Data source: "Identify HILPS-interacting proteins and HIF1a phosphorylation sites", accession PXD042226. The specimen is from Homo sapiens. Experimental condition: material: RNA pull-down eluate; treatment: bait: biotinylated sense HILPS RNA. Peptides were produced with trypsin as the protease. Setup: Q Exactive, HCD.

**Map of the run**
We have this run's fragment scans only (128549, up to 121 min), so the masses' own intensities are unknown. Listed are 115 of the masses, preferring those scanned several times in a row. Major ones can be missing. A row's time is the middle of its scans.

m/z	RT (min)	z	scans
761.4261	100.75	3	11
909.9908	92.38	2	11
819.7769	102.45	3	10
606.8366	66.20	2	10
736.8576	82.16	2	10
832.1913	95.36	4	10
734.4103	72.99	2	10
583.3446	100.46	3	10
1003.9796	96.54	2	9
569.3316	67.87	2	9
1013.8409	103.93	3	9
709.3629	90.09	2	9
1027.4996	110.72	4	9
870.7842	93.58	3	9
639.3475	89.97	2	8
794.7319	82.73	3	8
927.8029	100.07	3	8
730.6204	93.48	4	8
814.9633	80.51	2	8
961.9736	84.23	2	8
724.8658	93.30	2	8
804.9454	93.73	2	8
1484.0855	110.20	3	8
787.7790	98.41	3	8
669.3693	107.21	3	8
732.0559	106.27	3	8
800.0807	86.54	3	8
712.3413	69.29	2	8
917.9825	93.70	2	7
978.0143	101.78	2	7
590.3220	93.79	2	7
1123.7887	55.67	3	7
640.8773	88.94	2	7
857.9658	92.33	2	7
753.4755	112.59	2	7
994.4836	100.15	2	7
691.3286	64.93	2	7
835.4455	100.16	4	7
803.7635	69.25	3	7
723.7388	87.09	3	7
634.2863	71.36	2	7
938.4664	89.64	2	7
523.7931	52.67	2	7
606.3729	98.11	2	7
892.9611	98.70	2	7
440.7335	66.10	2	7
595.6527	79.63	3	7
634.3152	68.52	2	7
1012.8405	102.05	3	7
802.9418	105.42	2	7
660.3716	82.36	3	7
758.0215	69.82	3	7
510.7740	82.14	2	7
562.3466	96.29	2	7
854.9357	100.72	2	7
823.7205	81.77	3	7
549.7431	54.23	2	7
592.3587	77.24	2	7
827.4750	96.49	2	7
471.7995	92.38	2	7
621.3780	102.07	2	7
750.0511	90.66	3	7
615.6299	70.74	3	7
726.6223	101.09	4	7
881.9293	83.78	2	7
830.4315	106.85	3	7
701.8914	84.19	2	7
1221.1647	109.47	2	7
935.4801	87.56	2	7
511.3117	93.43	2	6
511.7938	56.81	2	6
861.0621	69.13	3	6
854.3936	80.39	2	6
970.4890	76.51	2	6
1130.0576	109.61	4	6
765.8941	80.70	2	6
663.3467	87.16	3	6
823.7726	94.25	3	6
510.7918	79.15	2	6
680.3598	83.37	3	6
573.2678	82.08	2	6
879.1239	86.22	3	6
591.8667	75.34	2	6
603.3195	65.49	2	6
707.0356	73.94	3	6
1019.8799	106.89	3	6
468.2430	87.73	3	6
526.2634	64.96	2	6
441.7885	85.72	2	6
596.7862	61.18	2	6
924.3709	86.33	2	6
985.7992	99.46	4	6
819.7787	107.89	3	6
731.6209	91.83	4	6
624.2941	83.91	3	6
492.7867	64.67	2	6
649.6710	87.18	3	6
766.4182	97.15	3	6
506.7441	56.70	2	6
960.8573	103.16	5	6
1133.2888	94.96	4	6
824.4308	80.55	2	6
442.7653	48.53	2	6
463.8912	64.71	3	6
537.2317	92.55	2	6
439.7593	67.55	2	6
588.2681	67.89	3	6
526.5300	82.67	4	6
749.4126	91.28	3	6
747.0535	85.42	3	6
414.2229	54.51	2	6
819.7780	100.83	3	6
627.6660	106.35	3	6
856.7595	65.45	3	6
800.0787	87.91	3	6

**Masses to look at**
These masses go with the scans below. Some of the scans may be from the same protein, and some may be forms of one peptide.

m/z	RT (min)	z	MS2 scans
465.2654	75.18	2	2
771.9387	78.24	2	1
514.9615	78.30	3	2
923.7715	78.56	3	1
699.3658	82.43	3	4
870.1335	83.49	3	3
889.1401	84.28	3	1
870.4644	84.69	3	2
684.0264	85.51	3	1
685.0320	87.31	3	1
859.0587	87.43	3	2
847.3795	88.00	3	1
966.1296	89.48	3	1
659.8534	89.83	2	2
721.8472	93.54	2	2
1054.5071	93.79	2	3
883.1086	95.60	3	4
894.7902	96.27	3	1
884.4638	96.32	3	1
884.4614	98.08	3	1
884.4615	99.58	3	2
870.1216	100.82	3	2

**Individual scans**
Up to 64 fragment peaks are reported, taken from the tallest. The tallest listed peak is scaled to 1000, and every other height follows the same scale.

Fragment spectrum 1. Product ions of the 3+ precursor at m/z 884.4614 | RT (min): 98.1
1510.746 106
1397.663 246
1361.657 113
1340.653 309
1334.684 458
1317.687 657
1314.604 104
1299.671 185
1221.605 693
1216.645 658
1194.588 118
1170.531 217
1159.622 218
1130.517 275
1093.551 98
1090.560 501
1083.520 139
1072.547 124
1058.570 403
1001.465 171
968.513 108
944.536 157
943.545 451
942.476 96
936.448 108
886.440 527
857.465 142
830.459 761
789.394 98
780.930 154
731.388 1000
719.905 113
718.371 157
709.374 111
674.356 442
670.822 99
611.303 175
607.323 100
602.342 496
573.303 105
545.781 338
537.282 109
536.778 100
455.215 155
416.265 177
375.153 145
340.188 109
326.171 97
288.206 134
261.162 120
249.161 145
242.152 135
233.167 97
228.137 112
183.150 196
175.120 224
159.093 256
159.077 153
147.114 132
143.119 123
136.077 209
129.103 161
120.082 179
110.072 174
Ranking: {"LQVEHPVTE(+57.02)MITGTDLVEWQLR": "65%", "anything else": "35%"}
Fragment matches: 175.120 -> y1, 288.206 -> y2, 416.265 -> y3, 602.342 -> y4, 731.388 -> y5, 830.459 -> y6, 943.545 -> y7, 1058.570 -> y8, 1159.622 -> y9, 1216.645 -> y10, 1317.687 -> y11, 242.152 -> b2, 607.323 -> b5, 1090.560 -> b9, 545.781 -> b9^2+, 1221.605 -> b10, 611.303 -> b10^2+, 1334.684 -> b11, 718.371 -> b12^2+, 1299.671 -> y11-H2O, 1072.547 -> b9-H2O, 536.778 -> b9-H2O^2+, 709.374 -> b12-H2O^2+, 159.077 -> TG internal, 228.137 -> QV internal, 375.153 -> TGTD internal, 110.072 -> imm. H, 159.093 -> imm. W, 537.282 -> b9-H2O^2+ isotope

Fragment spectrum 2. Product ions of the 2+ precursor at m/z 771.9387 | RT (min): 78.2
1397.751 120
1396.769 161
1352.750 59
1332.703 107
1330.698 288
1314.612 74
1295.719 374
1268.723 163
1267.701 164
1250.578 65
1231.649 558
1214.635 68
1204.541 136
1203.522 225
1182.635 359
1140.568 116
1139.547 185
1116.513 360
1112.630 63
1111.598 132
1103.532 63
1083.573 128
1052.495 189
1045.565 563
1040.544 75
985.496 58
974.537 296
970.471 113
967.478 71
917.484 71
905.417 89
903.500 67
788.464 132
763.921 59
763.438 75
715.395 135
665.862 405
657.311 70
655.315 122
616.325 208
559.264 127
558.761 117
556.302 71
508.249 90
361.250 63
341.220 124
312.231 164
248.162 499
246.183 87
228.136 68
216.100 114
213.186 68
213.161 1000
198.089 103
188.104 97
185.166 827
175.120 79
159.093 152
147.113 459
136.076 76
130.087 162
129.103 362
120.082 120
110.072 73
Ranking: {"LVVWAADRQ(+0.98)AALTK": "98%"}
Fragment matches: 147.113 -> y1, 248.162 -> y2, 361.250 -> y3, 788.464 -> y7, 903.500 -> y8, 974.537 -> y9, 1045.565 -> y10, 1231.649 -> y11, 616.325 -> y11^2+, 665.862 -> y12^2+, 715.395 -> y13^2+, 213.161 -> b2, 312.231 -> b3, 1040.544 -> b9, 1111.598 -> b10, 556.302 -> b10^2+, 1182.635 -> b11, 1295.719 -> b12, 1396.769 -> b13, 129.103 -> y1-H2O, 130.087 -> y1-NH3, 1214.635 -> y11-NH3, 185.166 -> a2, 159.093 -> imm. W

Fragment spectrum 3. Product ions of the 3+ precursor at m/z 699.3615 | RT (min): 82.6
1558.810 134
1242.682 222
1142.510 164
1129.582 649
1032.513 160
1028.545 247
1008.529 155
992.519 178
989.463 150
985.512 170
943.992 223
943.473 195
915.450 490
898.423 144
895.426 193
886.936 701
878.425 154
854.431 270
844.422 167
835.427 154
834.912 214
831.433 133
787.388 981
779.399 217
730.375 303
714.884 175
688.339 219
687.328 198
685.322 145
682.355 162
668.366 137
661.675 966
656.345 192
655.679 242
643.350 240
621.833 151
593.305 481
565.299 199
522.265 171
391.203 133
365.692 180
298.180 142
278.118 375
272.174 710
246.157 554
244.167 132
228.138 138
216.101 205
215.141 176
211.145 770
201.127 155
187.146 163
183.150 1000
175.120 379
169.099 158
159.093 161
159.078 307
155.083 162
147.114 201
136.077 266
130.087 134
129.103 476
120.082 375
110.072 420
Ranking: {"IPLSQEE(+57.02)ITLQGHAFEAR": "35%", "IPLSQE(+57.02)EITLQGHAFEAR": "5%", "anything else": "60%"}
Fragment matches, assuming the first: 175.120 -> y1, 246.157 -> y2, 522.265 -> y4, 593.305 -> y5, 730.375 -> y6, 365.692 -> y6^2+, 787.388 -> y7, 915.450 -> y8, 1028.545 -> y9, 1129.582 -> y10, 565.299 -> y10^2+, 1242.682 -> y11, 621.833 -> y11^2+, 779.399 -> y13^2+, 886.936 -> y15^2+, 943.473 -> y16^2+, 661.675 -> y17^3+, 211.145 -> b2, 668.366 -> b6, 854.431 -> b7, 898.423 -> y8-NH3, 834.912 -> y14-NH3^2+, 878.425 -> y15-NH3^2+, 183.150 -> a2, 187.146 -> IT-CO internal, 201.127 -> LS internal, 215.141 -> IT internal, 216.101 -> SQ internal, 298.180 -> PLS internal, 110.072 -> imm. H, 120.082 -> imm. F

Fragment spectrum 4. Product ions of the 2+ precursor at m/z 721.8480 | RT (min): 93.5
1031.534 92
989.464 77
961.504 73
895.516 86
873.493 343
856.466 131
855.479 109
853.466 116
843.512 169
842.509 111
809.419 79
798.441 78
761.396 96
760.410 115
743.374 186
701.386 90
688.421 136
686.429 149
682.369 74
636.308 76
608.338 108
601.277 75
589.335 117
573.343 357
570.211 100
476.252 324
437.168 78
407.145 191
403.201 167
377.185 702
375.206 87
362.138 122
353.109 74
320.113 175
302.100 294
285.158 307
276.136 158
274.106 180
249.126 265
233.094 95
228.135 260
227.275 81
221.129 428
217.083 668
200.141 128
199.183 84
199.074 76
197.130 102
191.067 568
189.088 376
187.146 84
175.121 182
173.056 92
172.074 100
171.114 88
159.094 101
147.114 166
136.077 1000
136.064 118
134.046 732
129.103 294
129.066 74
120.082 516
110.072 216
Ranking: {"TFQVLGNLYSEGD": "99%"}
Fragment matches: 134.046 -> y1, 191.067 -> y2, 320.113 -> y3, 407.145 -> y4, 570.211 -> y5, 249.126 -> b2, 377.185 -> b3, 476.252 -> b4, 589.335 -> b5, 760.410 -> b7, 873.493 -> b8, 173.056 -> y2-H2O, 302.100 -> y3-H2O, 743.374 -> b7-NH3, 855.479 -> b8-H2O, 856.466 -> b8-NH3, 221.129 -> a2, 171.114 -> LG internal, 172.074 -> GN internal, 189.088 -> SE-CO internal, 199.074 -> SE-H2O internal, 200.141 -> QV-CO internal, 217.083 -> SE internal, 228.135 -> QV internal, 274.106 -> SEG internal, 276.136 -> FQ internal, 285.158 -> LGN internal, 375.206 -> FQV internal, 437.168 -> YSEG internal, 120.082 -> imm. F, 136.077 -> imm. Y

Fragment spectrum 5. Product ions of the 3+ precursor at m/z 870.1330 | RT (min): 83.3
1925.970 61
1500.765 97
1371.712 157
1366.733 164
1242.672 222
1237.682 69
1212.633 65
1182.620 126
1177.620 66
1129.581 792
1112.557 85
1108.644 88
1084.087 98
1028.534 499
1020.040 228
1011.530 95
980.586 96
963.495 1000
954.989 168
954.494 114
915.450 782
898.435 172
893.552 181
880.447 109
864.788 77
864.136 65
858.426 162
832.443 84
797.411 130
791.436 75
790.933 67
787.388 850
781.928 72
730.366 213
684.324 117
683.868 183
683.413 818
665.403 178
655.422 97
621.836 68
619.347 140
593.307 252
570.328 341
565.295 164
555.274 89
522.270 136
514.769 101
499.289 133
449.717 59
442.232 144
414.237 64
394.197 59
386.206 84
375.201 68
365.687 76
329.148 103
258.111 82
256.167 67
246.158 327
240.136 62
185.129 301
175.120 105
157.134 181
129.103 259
Ranking: {"IAAGEKIPLSQEEITLQGHAFEAR": "99%"}
Fragment matches: 175.120 -> y1, 246.158 -> y2, 375.201 -> y3, 522.270 -> y4, 593.307 -> y5, 730.366 -> y6, 365.687 -> y6^2+, 787.388 -> y7, 394.197 -> y7^2+, 915.450 -> y8, 1028.534 -> y9, 514.769 -> y9^2+, 1129.581 -> y10, 565.295 -> y10^2+, 1242.672 -> y11, 621.836 -> y11^2+, 1371.712 -> y12, 1500.765 -> y13, 858.426 -> y15^2+, 1925.970 -> y17, 963.495 -> y17^2+, 1020.040 -> y18^2+, 1084.087 -> y19^2+, 1212.633 -> y22^2+, 832.443 -> y23^3+, 185.129 -> b2, 256.167 -> b3, 442.232 -> b5, 570.328 -> b6, 683.413 -> b7, 893.552 -> b9, 980.586 -> b10, 1108.644 -> b11, 1237.682 -> b12, 619.347 -> b12^2+, 1366.733 -> b13, 683.868 -> b13^2+, 790.933 -> b15^2+, 449.717 -> y8-NH3^2+, 1112.557 -> y10-NH3, 954.494 -> y17-H2O^2+, 954.989 -> y17-NH3^2+, 1011.530 -> y18-NH3^2+, 665.403 -> b7-H2O, 781.928 -> b15-H2O^2+, 157.134 -> a2, 414.237 -> a5, 655.422 -> a7, 864.136 -> precursor-H2O^3+, 258.111 -> QE internal, 329.148 -> AAGE internal, 386.206 -> AGEK internal, 684.324 -> PLSQEE internal, 791.436 -> b15^2+ isotope

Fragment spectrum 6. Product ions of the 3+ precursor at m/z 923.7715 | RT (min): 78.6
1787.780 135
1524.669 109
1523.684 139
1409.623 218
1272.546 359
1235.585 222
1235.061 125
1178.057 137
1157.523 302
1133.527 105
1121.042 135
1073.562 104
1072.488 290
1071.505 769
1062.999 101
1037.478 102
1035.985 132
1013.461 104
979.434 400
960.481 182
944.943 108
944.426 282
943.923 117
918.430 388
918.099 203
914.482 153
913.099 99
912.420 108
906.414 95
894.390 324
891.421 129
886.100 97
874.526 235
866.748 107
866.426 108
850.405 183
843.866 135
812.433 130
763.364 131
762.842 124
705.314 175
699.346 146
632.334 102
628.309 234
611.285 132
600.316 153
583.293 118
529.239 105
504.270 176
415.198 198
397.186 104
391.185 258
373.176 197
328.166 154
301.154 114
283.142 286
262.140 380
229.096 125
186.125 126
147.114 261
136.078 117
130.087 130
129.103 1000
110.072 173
Ranking: {"DGKNNVAIAVTYNHDGSYSMQIEDK": "99%"}
Fragment matches: 147.114 -> y1, 262.140 -> y2, 391.185 -> y3, 504.270 -> y4, 632.334 -> y5, 763.364 -> y6, 850.405 -> y7, 1013.461 -> y8, 1157.523 -> y10, 1272.546 -> y11, 1409.623 -> y12, 705.314 -> y12^2+, 843.866 -> y14^2+, 1787.780 -> y15, 894.390 -> y15^2+, 943.923 -> y16^2+, 979.434 -> y17^2+, 1035.985 -> y18^2+, 1071.505 -> y19^2+, 1121.042 -> y20^2+, 1178.057 -> y21^2+, 1235.061 -> y22^2+, 866.426 -> y23^3+, 301.154 -> b3, 415.198 -> b4, 529.239 -> b5, 628.309 -> b6, 699.346 -> b7, 812.433 -> b8, 1133.527 -> b21^2+, 129.103 -> y1-H2O, 130.087 -> y1-NH3, 373.176 -> y3-H2O, 1062.999 -> y19-NH3^2+, 283.142 -> b3-H2O, 397.186 -> b4-H2O, 611.285 -> b6-NH3, 600.316 -> a6, 918.099 -> precursor-NH3^3+, 186.125 -> GK internal, 229.096 -> NN internal, 328.166 -> NNV internal, 110.072 -> imm. H, 136.078 -> imm. Y, 918.430 -> precursor-NH3^3+ isotope

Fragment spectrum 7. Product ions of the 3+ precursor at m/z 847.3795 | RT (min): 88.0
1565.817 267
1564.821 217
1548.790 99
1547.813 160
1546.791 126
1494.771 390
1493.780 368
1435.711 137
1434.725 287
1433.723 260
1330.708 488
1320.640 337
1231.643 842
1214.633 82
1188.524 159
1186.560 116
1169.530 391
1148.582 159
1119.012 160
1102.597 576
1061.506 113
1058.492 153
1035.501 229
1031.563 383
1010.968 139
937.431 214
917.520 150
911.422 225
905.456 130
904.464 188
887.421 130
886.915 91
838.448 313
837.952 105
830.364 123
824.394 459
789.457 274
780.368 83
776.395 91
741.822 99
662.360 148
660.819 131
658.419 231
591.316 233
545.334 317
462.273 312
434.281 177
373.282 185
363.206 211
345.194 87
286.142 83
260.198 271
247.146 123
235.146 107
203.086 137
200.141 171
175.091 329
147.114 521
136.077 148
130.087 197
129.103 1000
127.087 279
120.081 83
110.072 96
Ranking: {"AMTDTFTLQAHDQFSPFSSSSGR and a sodium ion in place of a proton (+21.982 Da), position not fixed by the fragments": "40%", "anything else": "60%"}
Fragment matches: 824.394 -> y8, 911.422 -> y9, 1058.492 -> y10, 1186.560 -> y11, 830.364 -> y15^2+, 886.915 -> y16^2+, 937.431 -> y17^2+, 1010.968 -> y18^2+, 1061.506 -> y19^2+, 1119.012 -> y20^2+, 1169.530 -> y21^2+, 203.086 -> b2, 741.822 -> b13^2+, 175.091 -> a2, 110.072 -> imm. H, 120.081 -> imm. F, 887.421 -> y16^2+ isotope

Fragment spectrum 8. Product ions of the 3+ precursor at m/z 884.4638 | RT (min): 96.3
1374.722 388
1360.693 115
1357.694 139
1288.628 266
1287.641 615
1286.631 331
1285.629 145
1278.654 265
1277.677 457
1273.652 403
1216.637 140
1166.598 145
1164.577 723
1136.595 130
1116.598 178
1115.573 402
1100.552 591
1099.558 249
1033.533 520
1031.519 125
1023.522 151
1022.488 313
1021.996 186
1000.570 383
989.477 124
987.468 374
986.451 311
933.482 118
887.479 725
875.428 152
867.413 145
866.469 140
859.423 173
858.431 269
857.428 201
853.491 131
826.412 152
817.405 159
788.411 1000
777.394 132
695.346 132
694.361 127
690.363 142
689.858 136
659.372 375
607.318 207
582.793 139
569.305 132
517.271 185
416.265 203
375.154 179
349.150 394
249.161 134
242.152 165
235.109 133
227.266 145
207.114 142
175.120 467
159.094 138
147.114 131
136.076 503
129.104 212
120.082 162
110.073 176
Ranking: {"LQVEHPVTEMITGTDLVE(+57.02)WQLR": "40%", "anything else": "60%"}
Fragment matches: 175.120 -> y1, 416.265 -> y3, 788.411 -> y5, 887.479 -> y6, 1000.570 -> y7, 1115.573 -> y8, 1216.637 -> y9, 1273.652 -> y10, 1374.722 -> y11, 242.152 -> b2, 607.318 -> b5, 1033.533 -> b9, 517.271 -> b9^2+, 1164.577 -> b10, 582.793 -> b10^2+, 1277.677 -> b11, 689.858 -> b12^2+, 826.412 -> b15^2+, 1357.694 -> y11-NH3, 1360.693 -> b12-H2O, 817.405 -> b15-H2O^2+, 375.154 -> TGTD internal, 110.073 -> imm. H, 159.094 -> imm. W, 690.363 -> b12^2+ isotope

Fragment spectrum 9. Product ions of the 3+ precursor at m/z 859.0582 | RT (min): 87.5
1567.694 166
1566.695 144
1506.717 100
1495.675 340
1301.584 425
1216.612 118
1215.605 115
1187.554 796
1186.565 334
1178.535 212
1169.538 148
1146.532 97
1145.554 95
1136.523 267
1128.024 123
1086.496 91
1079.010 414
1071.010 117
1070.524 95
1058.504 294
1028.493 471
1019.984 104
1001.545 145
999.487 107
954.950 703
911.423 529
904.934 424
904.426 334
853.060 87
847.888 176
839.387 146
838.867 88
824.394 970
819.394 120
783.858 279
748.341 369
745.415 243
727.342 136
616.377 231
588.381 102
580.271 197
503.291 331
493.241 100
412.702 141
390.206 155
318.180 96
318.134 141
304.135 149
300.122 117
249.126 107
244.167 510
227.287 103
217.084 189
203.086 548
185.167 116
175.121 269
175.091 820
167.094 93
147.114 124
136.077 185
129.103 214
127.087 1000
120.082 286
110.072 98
Ranking: {"AMTDTFTLQAH(+57.02)DQFSPFSSSSGR": "90%"}
Fragment matches: 175.121 -> y1, 493.241 -> y5, 580.271 -> y6, 727.342 -> y7, 824.394 -> y8, 412.702 -> y8^2+, 911.423 -> y9, 1058.504 -> y10, 1186.565 -> y11, 1301.584 -> y12, 1495.675 -> y13, 748.341 -> y13^2+, 1566.695 -> y14, 783.858 -> y14^2+, 847.888 -> y15^2+, 904.426 -> y16^2+, 954.950 -> y17^2+, 1028.493 -> y18^2+, 1079.010 -> y19^2+, 1136.523 -> y20^2+, 203.086 -> b2, 304.135 -> b3, 1169.538 -> y11-NH3, 838.867 -> y15-H2O^2+, 839.387 -> y15-NH3^2+, 1019.984 -> y18-NH3^2+, 1128.024 -> y20-NH3^2+, 1178.535 -> y21-NH3^2+, 175.091 -> a2, 853.060 -> precursor-H2O^3+, 217.084 -> TD internal, 249.126 -> TF internal, 300.122 -> TDT-H2O internal, 318.134 -> TDT internal, 110.072 -> imm. H, 120.082 -> imm. F, 904.934 -> y16^2+ isotope, 1567.694 -> y14 isotope

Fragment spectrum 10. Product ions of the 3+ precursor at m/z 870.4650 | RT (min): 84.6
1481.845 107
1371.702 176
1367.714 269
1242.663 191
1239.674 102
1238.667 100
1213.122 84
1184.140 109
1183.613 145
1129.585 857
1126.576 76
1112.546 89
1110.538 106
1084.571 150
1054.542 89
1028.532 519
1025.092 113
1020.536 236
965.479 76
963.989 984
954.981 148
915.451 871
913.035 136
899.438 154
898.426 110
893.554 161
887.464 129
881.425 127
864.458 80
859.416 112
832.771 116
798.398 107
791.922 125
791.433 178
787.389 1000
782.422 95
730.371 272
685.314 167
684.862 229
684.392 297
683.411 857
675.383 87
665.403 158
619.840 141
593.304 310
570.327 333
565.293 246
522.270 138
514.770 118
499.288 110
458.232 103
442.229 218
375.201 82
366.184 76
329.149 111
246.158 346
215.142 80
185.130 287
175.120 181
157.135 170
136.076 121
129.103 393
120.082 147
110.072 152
Against scan 5, this peptide measures about 1.00 Da heavier. Shared peaks include scan 5's y7, y8, y9, y9^2+, y10, y10^2+, y11 and y12. Moved by the same mass, divided by the ion's charge: that scan's b12 to 1238.667, b12^2+ to 619.840, b13 to 1367.714, b15^2+ to 791.433, y17^2+ to 963.989.
Ranking: {"IAAGEKIPLSQ(+0.98)EEITLQGHAFEAR": "90%"}
Fragment matches: 175.120 -> y1, 246.158 -> y2, 375.201 -> y3, 522.270 -> y4, 593.304 -> y5, 730.371 -> y6, 787.389 -> y7, 915.451 -> y8, 458.232 -> y8^2+, 1028.532 -> y9, 514.770 -> y9^2+, 1129.585 -> y10, 565.293 -> y10^2+, 1242.663 -> y11, 1371.702 -> y12, 963.989 -> y17^2+, 1020.536 -> y18^2+, 1084.571 -> y19^2+, 1213.122 -> y22^2+, 832.771 -> y23^3+, 185.130 -> b2, 442.229 -> b5, 570.327 -> b6, 683.411 -> b7, 893.554 -> b9, 1238.667 -> b12, 619.840 -> b12^2+, 1367.714 -> b13, 791.433 -> b15^2+, 898.426 -> y8-NH3, 1112.546 -> y10-NH3, 954.981 -> y17-H2O^2+, 665.403 -> b7-H2O, 782.422 -> b15-H2O^2+, 157.135 -> a2, 864.458 -> precursor-H2O^3+, 215.142 -> IT internal, 329.149 -> AAGE internal, 110.072 -> imm. H, 120.082 -> imm. F, 1239.674 -> b12 isotope

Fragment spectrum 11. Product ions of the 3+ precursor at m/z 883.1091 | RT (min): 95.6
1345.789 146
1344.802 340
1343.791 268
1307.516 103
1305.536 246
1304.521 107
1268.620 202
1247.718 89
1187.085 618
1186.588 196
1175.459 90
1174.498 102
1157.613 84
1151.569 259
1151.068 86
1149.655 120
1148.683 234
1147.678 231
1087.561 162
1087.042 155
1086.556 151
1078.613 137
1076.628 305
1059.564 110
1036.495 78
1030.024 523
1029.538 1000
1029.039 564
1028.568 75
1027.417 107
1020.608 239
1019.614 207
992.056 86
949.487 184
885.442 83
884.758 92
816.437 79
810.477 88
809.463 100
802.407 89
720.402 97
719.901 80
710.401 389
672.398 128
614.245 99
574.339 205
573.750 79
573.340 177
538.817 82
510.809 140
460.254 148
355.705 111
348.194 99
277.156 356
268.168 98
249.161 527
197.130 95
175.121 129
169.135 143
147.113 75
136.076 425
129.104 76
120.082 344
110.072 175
Ranking: {"IYAEDPSNNFMPVAGPLVHLSTPR with a sodium ion in place of a proton (+21.982 Da) (unlocalised)": "90%"}
Fragment matches: 175.121 -> y1, 460.254 -> y4, 573.340 -> y5, 710.401 -> y6, 355.705 -> y6^2+, 809.463 -> y7, 1019.614 -> y9, 1076.628 -> y10, 538.817 -> y10^2+, 1147.678 -> y11, 574.339 -> y11^2+, 1343.791 -> y13, 672.398 -> y13^2+, 277.156 -> b2, 348.194 -> b3, 614.245 -> b5, 1304.521 -> b11, 249.161 -> a2, 268.168 -> PVA internal, 110.072 -> imm. H, 120.082 -> imm. F, 136.076 -> imm. Y, 1148.683 -> y11 isotope, 1344.802 -> y13 isotope

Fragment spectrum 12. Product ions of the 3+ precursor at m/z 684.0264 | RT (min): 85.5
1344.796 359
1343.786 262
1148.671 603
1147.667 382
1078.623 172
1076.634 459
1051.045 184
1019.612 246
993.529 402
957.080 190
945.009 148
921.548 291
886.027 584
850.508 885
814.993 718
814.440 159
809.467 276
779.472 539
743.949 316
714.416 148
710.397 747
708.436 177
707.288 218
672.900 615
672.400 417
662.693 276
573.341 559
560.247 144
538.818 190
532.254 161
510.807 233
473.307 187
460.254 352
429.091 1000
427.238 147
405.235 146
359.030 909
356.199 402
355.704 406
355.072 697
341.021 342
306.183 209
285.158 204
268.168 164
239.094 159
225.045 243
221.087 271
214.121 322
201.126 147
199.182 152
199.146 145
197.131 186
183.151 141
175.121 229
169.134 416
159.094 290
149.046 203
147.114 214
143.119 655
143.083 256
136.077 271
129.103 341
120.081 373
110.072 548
Relative to scan 11, this peptide measures about 597.25 Da lighter. Recurring here: scan 11's y6^2+, y7, y9, y10, y10^2+, y11, y13 and y13^2+. Shifted by that mass: that scan's b11 to 707.288 (b6 here).
Ranking: {"PSNNFM(+15.99)PVAGPLVHLSTPR": "99%"}
Fragment matches: 175.121 -> y1, 460.254 -> y4, 573.341 -> y5, 710.397 -> y6, 355.704 -> y6^2+, 809.467 -> y7, 405.235 -> y7^2+, 1019.612 -> y9, 1076.634 -> y10, 538.818 -> y10^2+, 1147.667 -> y11, 1343.786 -> y13, 672.400 -> y13^2+, 560.247 -> b5, 707.288 -> b6, 356.199 -> y3-NH3, 532.254 -> a5, 662.693 -> precursor-CH4SO^3+, 268.168 -> PVA internal, 110.072 -> imm. H, 120.081 -> imm. F, 672.900 -> y13^2+ isotope, 1344.796 -> y13 isotope

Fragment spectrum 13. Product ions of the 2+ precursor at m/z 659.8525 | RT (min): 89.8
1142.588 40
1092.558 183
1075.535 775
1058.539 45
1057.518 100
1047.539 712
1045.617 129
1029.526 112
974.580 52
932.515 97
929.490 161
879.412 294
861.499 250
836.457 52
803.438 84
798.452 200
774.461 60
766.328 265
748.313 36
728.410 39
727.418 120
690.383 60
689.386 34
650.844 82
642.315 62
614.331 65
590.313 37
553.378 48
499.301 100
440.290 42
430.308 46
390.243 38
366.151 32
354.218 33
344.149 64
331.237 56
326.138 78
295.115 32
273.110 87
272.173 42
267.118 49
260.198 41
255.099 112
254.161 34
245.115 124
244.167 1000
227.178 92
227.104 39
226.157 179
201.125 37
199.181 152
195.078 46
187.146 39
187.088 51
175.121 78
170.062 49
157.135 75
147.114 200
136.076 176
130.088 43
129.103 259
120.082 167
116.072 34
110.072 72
Ranking: {"EGSIEIDIPVPK with a sodium ion in place of a proton (+21.982 Da) (unlocalised)": "90%"}
Fragment matches: 147.114 -> y1, 244.167 -> y2, 440.290 -> y4, 553.378 -> y5, 690.383 -> y6, 932.515 -> y8, 766.328 -> b7, 879.412 -> b8, 1075.535 -> b10, 129.103 -> y1-H2O, 130.088 -> y1-NH3, 226.157 -> y2-H2O, 748.313 -> b7-H2O, 1057.518 -> b10-H2O, 1047.539 -> a10, 650.844 -> precursor-H2O^2+

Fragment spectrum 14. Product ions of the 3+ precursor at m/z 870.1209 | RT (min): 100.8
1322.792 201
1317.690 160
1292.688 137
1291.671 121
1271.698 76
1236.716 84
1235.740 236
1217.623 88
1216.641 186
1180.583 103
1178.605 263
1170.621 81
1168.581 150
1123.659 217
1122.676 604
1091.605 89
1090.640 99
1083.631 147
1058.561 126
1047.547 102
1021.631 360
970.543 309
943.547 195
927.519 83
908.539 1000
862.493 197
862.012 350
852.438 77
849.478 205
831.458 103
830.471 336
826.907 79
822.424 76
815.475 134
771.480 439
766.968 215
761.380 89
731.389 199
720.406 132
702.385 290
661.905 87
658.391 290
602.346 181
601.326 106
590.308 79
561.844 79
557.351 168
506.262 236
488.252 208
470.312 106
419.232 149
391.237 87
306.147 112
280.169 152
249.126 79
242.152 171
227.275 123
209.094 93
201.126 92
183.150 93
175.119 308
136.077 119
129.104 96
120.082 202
Ranking: {"LQVEHPVTE(+14.02)MITGTDLVEWQLR": "20%", "LQVE(+14.02)HPVTEMITGTDLVEWQLR": "15%", "anything else": "65%"}
Fragment matches, assuming the first: 175.119 -> y1, 602.346 -> y4, 731.389 -> y5, 830.471 -> y6, 943.547 -> y7, 1058.561 -> y8, 1216.641 -> y10, 1317.690 -> y11, 242.152 -> b2, 1047.547 -> b9, 1178.605 -> b10, 1291.671 -> b11, 1217.623 -> b21^2+, 590.308 -> b5-NH3

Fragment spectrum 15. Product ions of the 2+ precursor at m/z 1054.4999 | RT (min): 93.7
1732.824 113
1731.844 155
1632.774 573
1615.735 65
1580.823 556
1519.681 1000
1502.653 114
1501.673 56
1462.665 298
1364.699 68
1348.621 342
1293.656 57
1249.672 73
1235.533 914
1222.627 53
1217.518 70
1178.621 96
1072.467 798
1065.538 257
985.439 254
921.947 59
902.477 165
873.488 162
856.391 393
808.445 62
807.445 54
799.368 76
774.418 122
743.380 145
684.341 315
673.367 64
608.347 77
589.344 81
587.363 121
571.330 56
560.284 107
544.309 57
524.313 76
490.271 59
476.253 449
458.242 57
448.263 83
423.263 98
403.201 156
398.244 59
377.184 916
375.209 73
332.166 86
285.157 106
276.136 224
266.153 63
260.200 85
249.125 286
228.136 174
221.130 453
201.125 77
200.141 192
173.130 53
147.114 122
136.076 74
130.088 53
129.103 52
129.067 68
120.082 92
Against scan 4, this peptide measures about 665.30 Da heavier. Shared peaks include scan 4's b2, b3, b4, b5 and b8. Moved by the same mass: scan 4's y1 to 799.368 (y6 here), y2 to 856.391 (y7 here), y3 to 985.439 (y8 here), y4 to 1072.467 (y9 here), y5 to 1235.533 (y10 here).
Ranking: {"TFQVLGNLYSEGDC(+57.02)TYLK": "90%"}
Fragment matches: 147.114 -> y1, 260.200 -> y2, 423.263 -> y3, 524.313 -> y4, 684.341 -> y5, 799.368 -> y6, 856.391 -> y7, 985.439 -> y8, 1072.467 -> y9, 1235.533 -> y10, 1348.621 -> y11, 1462.665 -> y12, 1519.681 -> y13, 1632.774 -> y14, 1731.844 -> y15, 249.125 -> b2, 377.184 -> b3, 476.253 -> b4, 589.344 -> b5, 873.488 -> b8, 129.103 -> y1-H2O, 130.088 -> y1-NH3, 1217.518 -> y10-H2O, 1501.673 -> y13-H2O, 1502.653 -> y13-NH3, 1615.735 -> y14-NH3, 921.947 -> y16-NH3^2+, 458.242 -> b4-H2O, 571.330 -> b5-H2O, 743.380 -> b7-NH3, 221.130 -> a2, 200.141 -> QV-CO internal, 228.136 -> QV internal, 276.136 -> FQ internal, 285.157 -> LGN internal, 398.244 -> QVLG internal, 120.082 -> imm. F, 136.076 -> imm. Y

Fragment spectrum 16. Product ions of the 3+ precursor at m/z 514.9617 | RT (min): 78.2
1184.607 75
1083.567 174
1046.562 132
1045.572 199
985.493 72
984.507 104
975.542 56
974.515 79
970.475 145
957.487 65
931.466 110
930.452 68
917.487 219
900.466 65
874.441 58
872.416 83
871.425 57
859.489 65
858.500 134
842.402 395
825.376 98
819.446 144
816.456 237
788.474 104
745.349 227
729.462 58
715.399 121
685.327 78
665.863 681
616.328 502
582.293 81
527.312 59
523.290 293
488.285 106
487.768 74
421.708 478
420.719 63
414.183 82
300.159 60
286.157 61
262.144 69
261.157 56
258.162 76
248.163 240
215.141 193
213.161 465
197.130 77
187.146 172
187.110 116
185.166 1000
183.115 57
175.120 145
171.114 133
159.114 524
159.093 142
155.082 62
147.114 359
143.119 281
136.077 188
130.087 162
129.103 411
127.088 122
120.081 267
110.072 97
The same neutral mass as scan 2, in a different charge state and at about the same time. Shared peaks include scan 2's b2, y1, y2, y7, y10, y11^2+, y12^2+ and y13^2+.
Ranking: {"LVVWAADRQ(+0.98)AALTK": "95%"}
Fragment matches: 147.114 -> y1, 248.163 -> y2, 788.474 -> y7, 487.768 -> y9^2+, 1045.572 -> y10, 523.290 -> y10^2+, 616.328 -> y11^2+, 665.863 -> y12^2+, 715.399 -> y13^2+, 213.161 -> b2, 129.103 -> y1-H2O, 130.087 -> y1-NH3, 185.166 -> a2, 159.093 -> imm. W

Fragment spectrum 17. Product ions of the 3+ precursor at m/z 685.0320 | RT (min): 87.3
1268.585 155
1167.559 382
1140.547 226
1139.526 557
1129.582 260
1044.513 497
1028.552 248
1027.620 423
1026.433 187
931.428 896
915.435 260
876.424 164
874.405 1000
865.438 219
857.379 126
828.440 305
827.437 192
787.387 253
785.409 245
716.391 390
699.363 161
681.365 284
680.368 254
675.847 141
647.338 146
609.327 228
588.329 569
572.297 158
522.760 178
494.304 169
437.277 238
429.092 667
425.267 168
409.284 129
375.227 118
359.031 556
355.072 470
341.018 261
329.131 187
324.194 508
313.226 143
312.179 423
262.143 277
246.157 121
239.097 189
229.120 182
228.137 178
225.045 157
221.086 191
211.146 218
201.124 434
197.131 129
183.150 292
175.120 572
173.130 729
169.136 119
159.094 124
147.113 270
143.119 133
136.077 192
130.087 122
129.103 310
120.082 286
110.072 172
Ranking: {"IPLSQEE(+14.02)ITLQGHAFEAR": "20%", "IPLSQE(+14.02)EITLQGHAFEAR": "20%", "anything else": "60%"}
Fragment matches, assuming the first: 175.120 -> y1, 246.157 -> y2, 787.387 -> y7, 1129.582 -> y10, 865.438 -> y15^2+, 647.338 -> y17^3+, 211.146 -> b2, 183.150 -> a2, 110.072 -> imm. H, 120.082 -> imm. F

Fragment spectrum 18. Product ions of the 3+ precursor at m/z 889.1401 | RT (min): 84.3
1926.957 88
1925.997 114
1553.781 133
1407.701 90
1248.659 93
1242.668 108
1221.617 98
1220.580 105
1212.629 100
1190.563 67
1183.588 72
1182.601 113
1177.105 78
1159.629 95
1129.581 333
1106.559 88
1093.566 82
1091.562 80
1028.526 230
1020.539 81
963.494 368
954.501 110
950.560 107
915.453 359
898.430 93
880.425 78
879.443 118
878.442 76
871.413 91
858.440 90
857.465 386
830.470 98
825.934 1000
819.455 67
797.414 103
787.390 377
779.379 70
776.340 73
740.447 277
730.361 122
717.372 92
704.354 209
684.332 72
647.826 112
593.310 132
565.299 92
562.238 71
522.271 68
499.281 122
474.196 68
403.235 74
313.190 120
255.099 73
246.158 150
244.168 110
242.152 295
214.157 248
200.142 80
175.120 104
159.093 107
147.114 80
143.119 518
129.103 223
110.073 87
Relative to scan 5, this peptide measures about 57.02 Da heavier. Shared peaks include scan 5's y9, y10, y10^2+, y11, y15^2+, y17, y17^2+ and y22^2+. Moved by the same mass, divided by the ion's charge: scan 5's b2 to 242.152, b3 to 313.190, b7 to 740.447, b9 to 950.560, b15^2+ to 819.455.
Ranking: {"(+57.02)-IAAGEKIPLSQEEITLQGHAFEAR": "65%", "anything else": "35%"}
Fragment matches: 175.120 -> y1, 246.158 -> y2, 522.271 -> y4, 593.310 -> y5, 730.361 -> y6, 787.390 -> y7, 915.453 -> y8, 1028.526 -> y9, 1129.581 -> y10, 565.299 -> y10^2+, 1242.668 -> y11, 858.440 -> y15^2+, 1925.997 -> y17, 963.494 -> y17^2+, 1177.105 -> y21^2+, 1212.629 -> y22^2+, 242.152 -> b2, 313.190 -> b3, 740.447 -> b7, 950.560 -> b9, 819.455 -> b15^2+, 898.430 -> y8-NH3, 954.501 -> y17-H2O^2+, 143.119 -> a1, 214.157 -> a2, 110.073 -> imm. H

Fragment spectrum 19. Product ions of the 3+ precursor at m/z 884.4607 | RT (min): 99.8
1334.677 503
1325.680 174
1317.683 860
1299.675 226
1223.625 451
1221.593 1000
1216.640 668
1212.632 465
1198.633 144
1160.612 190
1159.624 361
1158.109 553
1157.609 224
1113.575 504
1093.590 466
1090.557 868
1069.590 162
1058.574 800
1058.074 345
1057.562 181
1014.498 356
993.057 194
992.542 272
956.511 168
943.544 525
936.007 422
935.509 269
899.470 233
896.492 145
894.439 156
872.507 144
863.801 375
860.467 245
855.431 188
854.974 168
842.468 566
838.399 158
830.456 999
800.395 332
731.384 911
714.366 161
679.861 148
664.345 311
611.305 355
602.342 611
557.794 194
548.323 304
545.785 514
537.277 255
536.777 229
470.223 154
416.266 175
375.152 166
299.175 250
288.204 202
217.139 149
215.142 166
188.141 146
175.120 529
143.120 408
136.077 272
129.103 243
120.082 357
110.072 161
Ranking: {"(+57.02)-LQVEHPVTEMITGTDLVEWQLR": "55%", "LQVEH(+57.02)PVTEMITGTDLVEWQLR": "5%", "anything else": "40%"}
Fragment matches, assuming the first: 175.120 -> y1, 288.204 -> y2, 416.266 -> y3, 602.342 -> y4, 731.384 -> y5, 830.456 -> y6, 943.544 -> y7, 1058.574 -> y8, 1159.624 -> y9, 1216.640 -> y10, 1317.683 -> y11, 299.175 -> b2, 664.345 -> b5, 860.467 -> b7, 1090.557 -> b9, 545.785 -> b9^2+, 1221.593 -> b10, 611.305 -> b10^2+, 1334.677 -> b11, 714.366 -> y5-NH3, 1198.633 -> y10-H2O, 1299.675 -> y11-H2O, 842.468 -> b7-H2O, 536.777 -> b9-H2O^2+, 537.277 -> b9-NH3^2+, 143.120 -> a1, 215.142 -> IT internal, 375.152 -> TGTD internal, 110.072 -> imm. H

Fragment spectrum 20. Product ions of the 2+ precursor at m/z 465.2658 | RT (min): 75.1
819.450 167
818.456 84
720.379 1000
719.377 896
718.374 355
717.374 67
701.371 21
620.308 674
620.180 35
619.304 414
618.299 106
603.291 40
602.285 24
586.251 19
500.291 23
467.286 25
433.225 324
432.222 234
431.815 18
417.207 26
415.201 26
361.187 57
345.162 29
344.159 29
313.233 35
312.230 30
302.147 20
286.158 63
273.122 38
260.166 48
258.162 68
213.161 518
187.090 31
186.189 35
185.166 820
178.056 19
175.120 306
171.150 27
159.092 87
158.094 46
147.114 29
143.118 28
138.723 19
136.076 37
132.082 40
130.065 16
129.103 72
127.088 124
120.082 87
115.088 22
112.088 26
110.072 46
Against scan 2, this peptide measures about 613.35 Da lighter. The peaks in common include scan 2's b2 and b3. Shifted by that mass: that scan's y7 to 175.120 (y1 here), y9 to 361.187 (y3 here), y10 to 432.222 (y4 here), y11 to 618.299 (y5 here).
Ranking: {"LVVWAADR": "99%"}
Fragment matches: 175.120 -> y1, 361.187 -> y3, 432.222 -> y4, 618.299 -> y5, 717.374 -> y6, 213.161 -> b2, 312.230 -> b3, 158.094 -> y1-NH3, 273.122 -> y2-NH3, 344.159 -> y3-NH3, 415.201 -> y4-NH3, 185.166 -> a2, 112.088 -> imm. R-NH3, 159.092 -> imm. W

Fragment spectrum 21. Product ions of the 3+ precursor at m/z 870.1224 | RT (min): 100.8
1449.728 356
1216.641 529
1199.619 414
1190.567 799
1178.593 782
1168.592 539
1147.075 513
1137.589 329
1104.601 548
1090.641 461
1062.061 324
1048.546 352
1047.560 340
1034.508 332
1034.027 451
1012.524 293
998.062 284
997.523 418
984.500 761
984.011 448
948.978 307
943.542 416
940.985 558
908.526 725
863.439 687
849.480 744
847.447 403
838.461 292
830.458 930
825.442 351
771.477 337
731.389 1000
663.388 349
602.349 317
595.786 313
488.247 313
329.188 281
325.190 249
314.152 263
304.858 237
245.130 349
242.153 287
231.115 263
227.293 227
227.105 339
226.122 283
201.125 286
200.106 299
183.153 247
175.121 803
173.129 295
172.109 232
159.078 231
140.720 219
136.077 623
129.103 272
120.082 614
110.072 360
Ranking: {"LQVE(+14.02)HPVTEMITGTDLVEWQLR": "20%", "LQVEHPVTE(+14.02)MITGTDLVEWQLR": "20%", "anything else": "60%"}
Fragment matches, assuming the first: 175.121 -> y1, 602.349 -> y4, 731.389 -> y5, 830.458 -> y6, 943.542 -> y7, 1216.641 -> y10, 242.153 -> b2, 1047.560 -> b9, 1178.593 -> b10, 1449.728 -> b13, 1199.619 -> y10-NH3, 110.072 -> imm. H

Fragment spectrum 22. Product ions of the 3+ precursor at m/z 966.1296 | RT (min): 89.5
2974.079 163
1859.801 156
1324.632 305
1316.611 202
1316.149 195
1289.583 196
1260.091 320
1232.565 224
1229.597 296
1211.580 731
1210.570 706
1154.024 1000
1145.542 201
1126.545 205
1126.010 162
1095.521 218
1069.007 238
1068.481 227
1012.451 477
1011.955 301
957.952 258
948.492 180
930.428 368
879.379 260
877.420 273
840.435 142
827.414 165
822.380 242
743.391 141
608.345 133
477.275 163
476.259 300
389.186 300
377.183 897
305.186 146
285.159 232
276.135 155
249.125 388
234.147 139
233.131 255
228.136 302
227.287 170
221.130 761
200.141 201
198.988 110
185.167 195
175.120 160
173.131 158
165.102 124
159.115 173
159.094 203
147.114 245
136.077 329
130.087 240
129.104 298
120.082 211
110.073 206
Against scan 15, this peptide measures about 788.38 Da heavier. The peaks in common include that scan's b2, b3, b4 and y1.
Ranking: {"TFQVLGNLYSEGDCTYLKCSVNGVASK": "90%"}
Fragment matches: 147.114 -> y1, 234.147 -> y2, 305.186 -> y3, 1012.451 -> y19^2+, 1069.007 -> y20^2+, 1126.010 -> y21^2+, 1324.632 -> y25^2+, 249.125 -> b2, 377.183 -> b3, 476.259 -> b4, 1068.481 -> b19^2+, 129.104 -> y1-H2O, 130.087 -> y1-NH3, 743.391 -> y8-H2O, 1145.542 -> y22-H2O^2+, 1316.149 -> y25-NH3^2+, 221.130 -> a2, 228.136 -> GVA internal, 285.159 -> LGN internal, 120.082 -> imm. F, 136.077 -> imm. Y

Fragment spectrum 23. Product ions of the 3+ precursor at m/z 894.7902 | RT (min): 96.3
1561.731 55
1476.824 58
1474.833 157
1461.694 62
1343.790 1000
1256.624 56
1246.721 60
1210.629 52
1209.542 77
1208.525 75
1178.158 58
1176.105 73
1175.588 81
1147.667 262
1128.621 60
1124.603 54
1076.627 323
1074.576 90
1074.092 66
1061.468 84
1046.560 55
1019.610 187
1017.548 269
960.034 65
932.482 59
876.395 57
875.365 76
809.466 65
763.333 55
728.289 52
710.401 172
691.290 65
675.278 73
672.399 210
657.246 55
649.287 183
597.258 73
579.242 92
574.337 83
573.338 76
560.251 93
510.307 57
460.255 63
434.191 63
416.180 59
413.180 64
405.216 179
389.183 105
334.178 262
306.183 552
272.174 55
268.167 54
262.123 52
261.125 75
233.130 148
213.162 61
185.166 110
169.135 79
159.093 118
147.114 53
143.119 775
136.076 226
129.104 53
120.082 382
Against scan 11, the neutral mass is about 35.04 Da heavier. Shared peaks include that scan's y6, y7, y9, y10, y11, y11^2+, y13 and y13^2+. Moved by the same mass: that scan's b5 to 649.287.
Ranking: {"(+57.02)-IYAEDPSNNFMPVAGPLVHLSTPR": "85%", "anything else": "15%"}
Fragment matches: 272.174 -> y2, 460.255 -> y4, 573.338 -> y5, 710.401 -> y6, 809.466 -> y7, 1019.610 -> y9, 510.307 -> y9^2+, 1076.627 -> y10, 1147.667 -> y11, 574.337 -> y11^2+, 1343.790 -> y13, 672.399 -> y13^2+, 1474.833 -> y14, 1017.548 -> y19^2+, 1256.624 -> y23^2+, 334.178 -> b2, 405.216 -> b3, 649.287 -> b5, 1061.468 -> b9, 1208.525 -> b10, 143.119 -> a1, 306.183 -> a2, 185.166 -> LV-CO internal, 213.162 -> LV internal, 262.123 -> NF internal, 268.167 -> PVA internal, 413.180 -> PSNN internal, 560.251 -> PSNNF internal, 691.290 -> PSNNFM internal, 120.082 -> imm. F, 136.076 -> imm. Y

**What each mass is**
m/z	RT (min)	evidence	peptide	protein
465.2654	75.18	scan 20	LVVWAADR	MCCC1
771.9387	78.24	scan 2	LVVWAADRQ(+0.98)AALTK	MCCC1
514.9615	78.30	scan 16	LVVWAADRQ(+0.98)AALTK	MCCC1
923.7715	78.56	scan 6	DGKNNVAIAVTYNHDGSYSMQIEDK	MCCC1
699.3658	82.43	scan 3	IPLSQEE(+57.02)ITLQGHAFEAR (only a guess)	MCCC1, if the peptide is right
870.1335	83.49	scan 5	IAAGEKIPLSQEEITLQGHAFEAR	MCCC1
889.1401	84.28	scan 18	(+57.02)-IAAGEKIPLSQEEITLQGHAFEAR (uncertain)	MCCC1, if the peptide is right
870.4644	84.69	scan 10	IAAGEKIPLSQ(+0.98)EEITLQGHAFEAR	MCCC1
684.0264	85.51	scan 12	PSNNFM(+15.99)PVAGPLVHLSTPR	MCCC1
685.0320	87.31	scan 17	IPLSQEE(+14.02)ITLQGHAFEAR (only a guess)	MCCC1, if the peptide is right
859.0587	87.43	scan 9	AMTDTFTLQAH(+57.02)DQFSPFSSSSGR	MCCC1
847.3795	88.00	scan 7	AMTDTFTLQAHDQFSPFSSSSGR with a sodium ion in place of a proton (+21.982 Da) (unlocalised) (only a guess)	MCCC1, if the peptide is right
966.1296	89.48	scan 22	TFQVLGNLYSEGDCTYLKCSVNGVASK	MCCC1
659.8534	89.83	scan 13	EGSIEIDIPVPK with a sodium ion in place of a proton (+21.982 Da); the site is not settled	MCCC1
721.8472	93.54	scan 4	TFQVLGNLYSEGD	MCCC1
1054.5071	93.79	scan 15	TFQVLGNLYSEGDC(+57.02)TYLK	MCCC1
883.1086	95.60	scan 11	IYAEDPSNNFMPVAGPLVHLSTPR plus a sodium ion in place of a proton (+21.982 Da), site not determined	MCCC1
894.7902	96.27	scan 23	(+57.02)-IYAEDPSNNFMPVAGPLVHLSTPR	MCCC1
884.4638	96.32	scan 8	LQVEHPVTEMITGTDLVE(+57.02)WQLR (only a guess)	MCCC1, if the peptide is right
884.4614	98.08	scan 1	LQVEHPVTE(+57.02)MITGTDLVEWQLR (uncertain)	MCCC1, if the peptide is right
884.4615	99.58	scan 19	(+57.02)-LQVEHPVTEMITGTDLVEWQLR (uncertain)	MCCC1, if the peptide is right
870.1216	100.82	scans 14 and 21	LQVEHPVTE(+14.02)MITGTDLVEWQLR (only a guess)	MCCC1, if the peptide is right

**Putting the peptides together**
- Scans 2, 4, 5, 6, 9, 10, 11, 12, 13, 15, 16, 20, 22 and 23: 11 peptides of Methylcrotonoyl-CoA carboxylase subunit alpha, mitochondrial (MCCC1, Q96RQ3). These scans cover residues 362-409, 437-450, 521-543, 557-608 and 624-635 of its 725 residues. Scans 1, 3, 7, 8, 14, 17, 18, 19 and 21 may belong here too.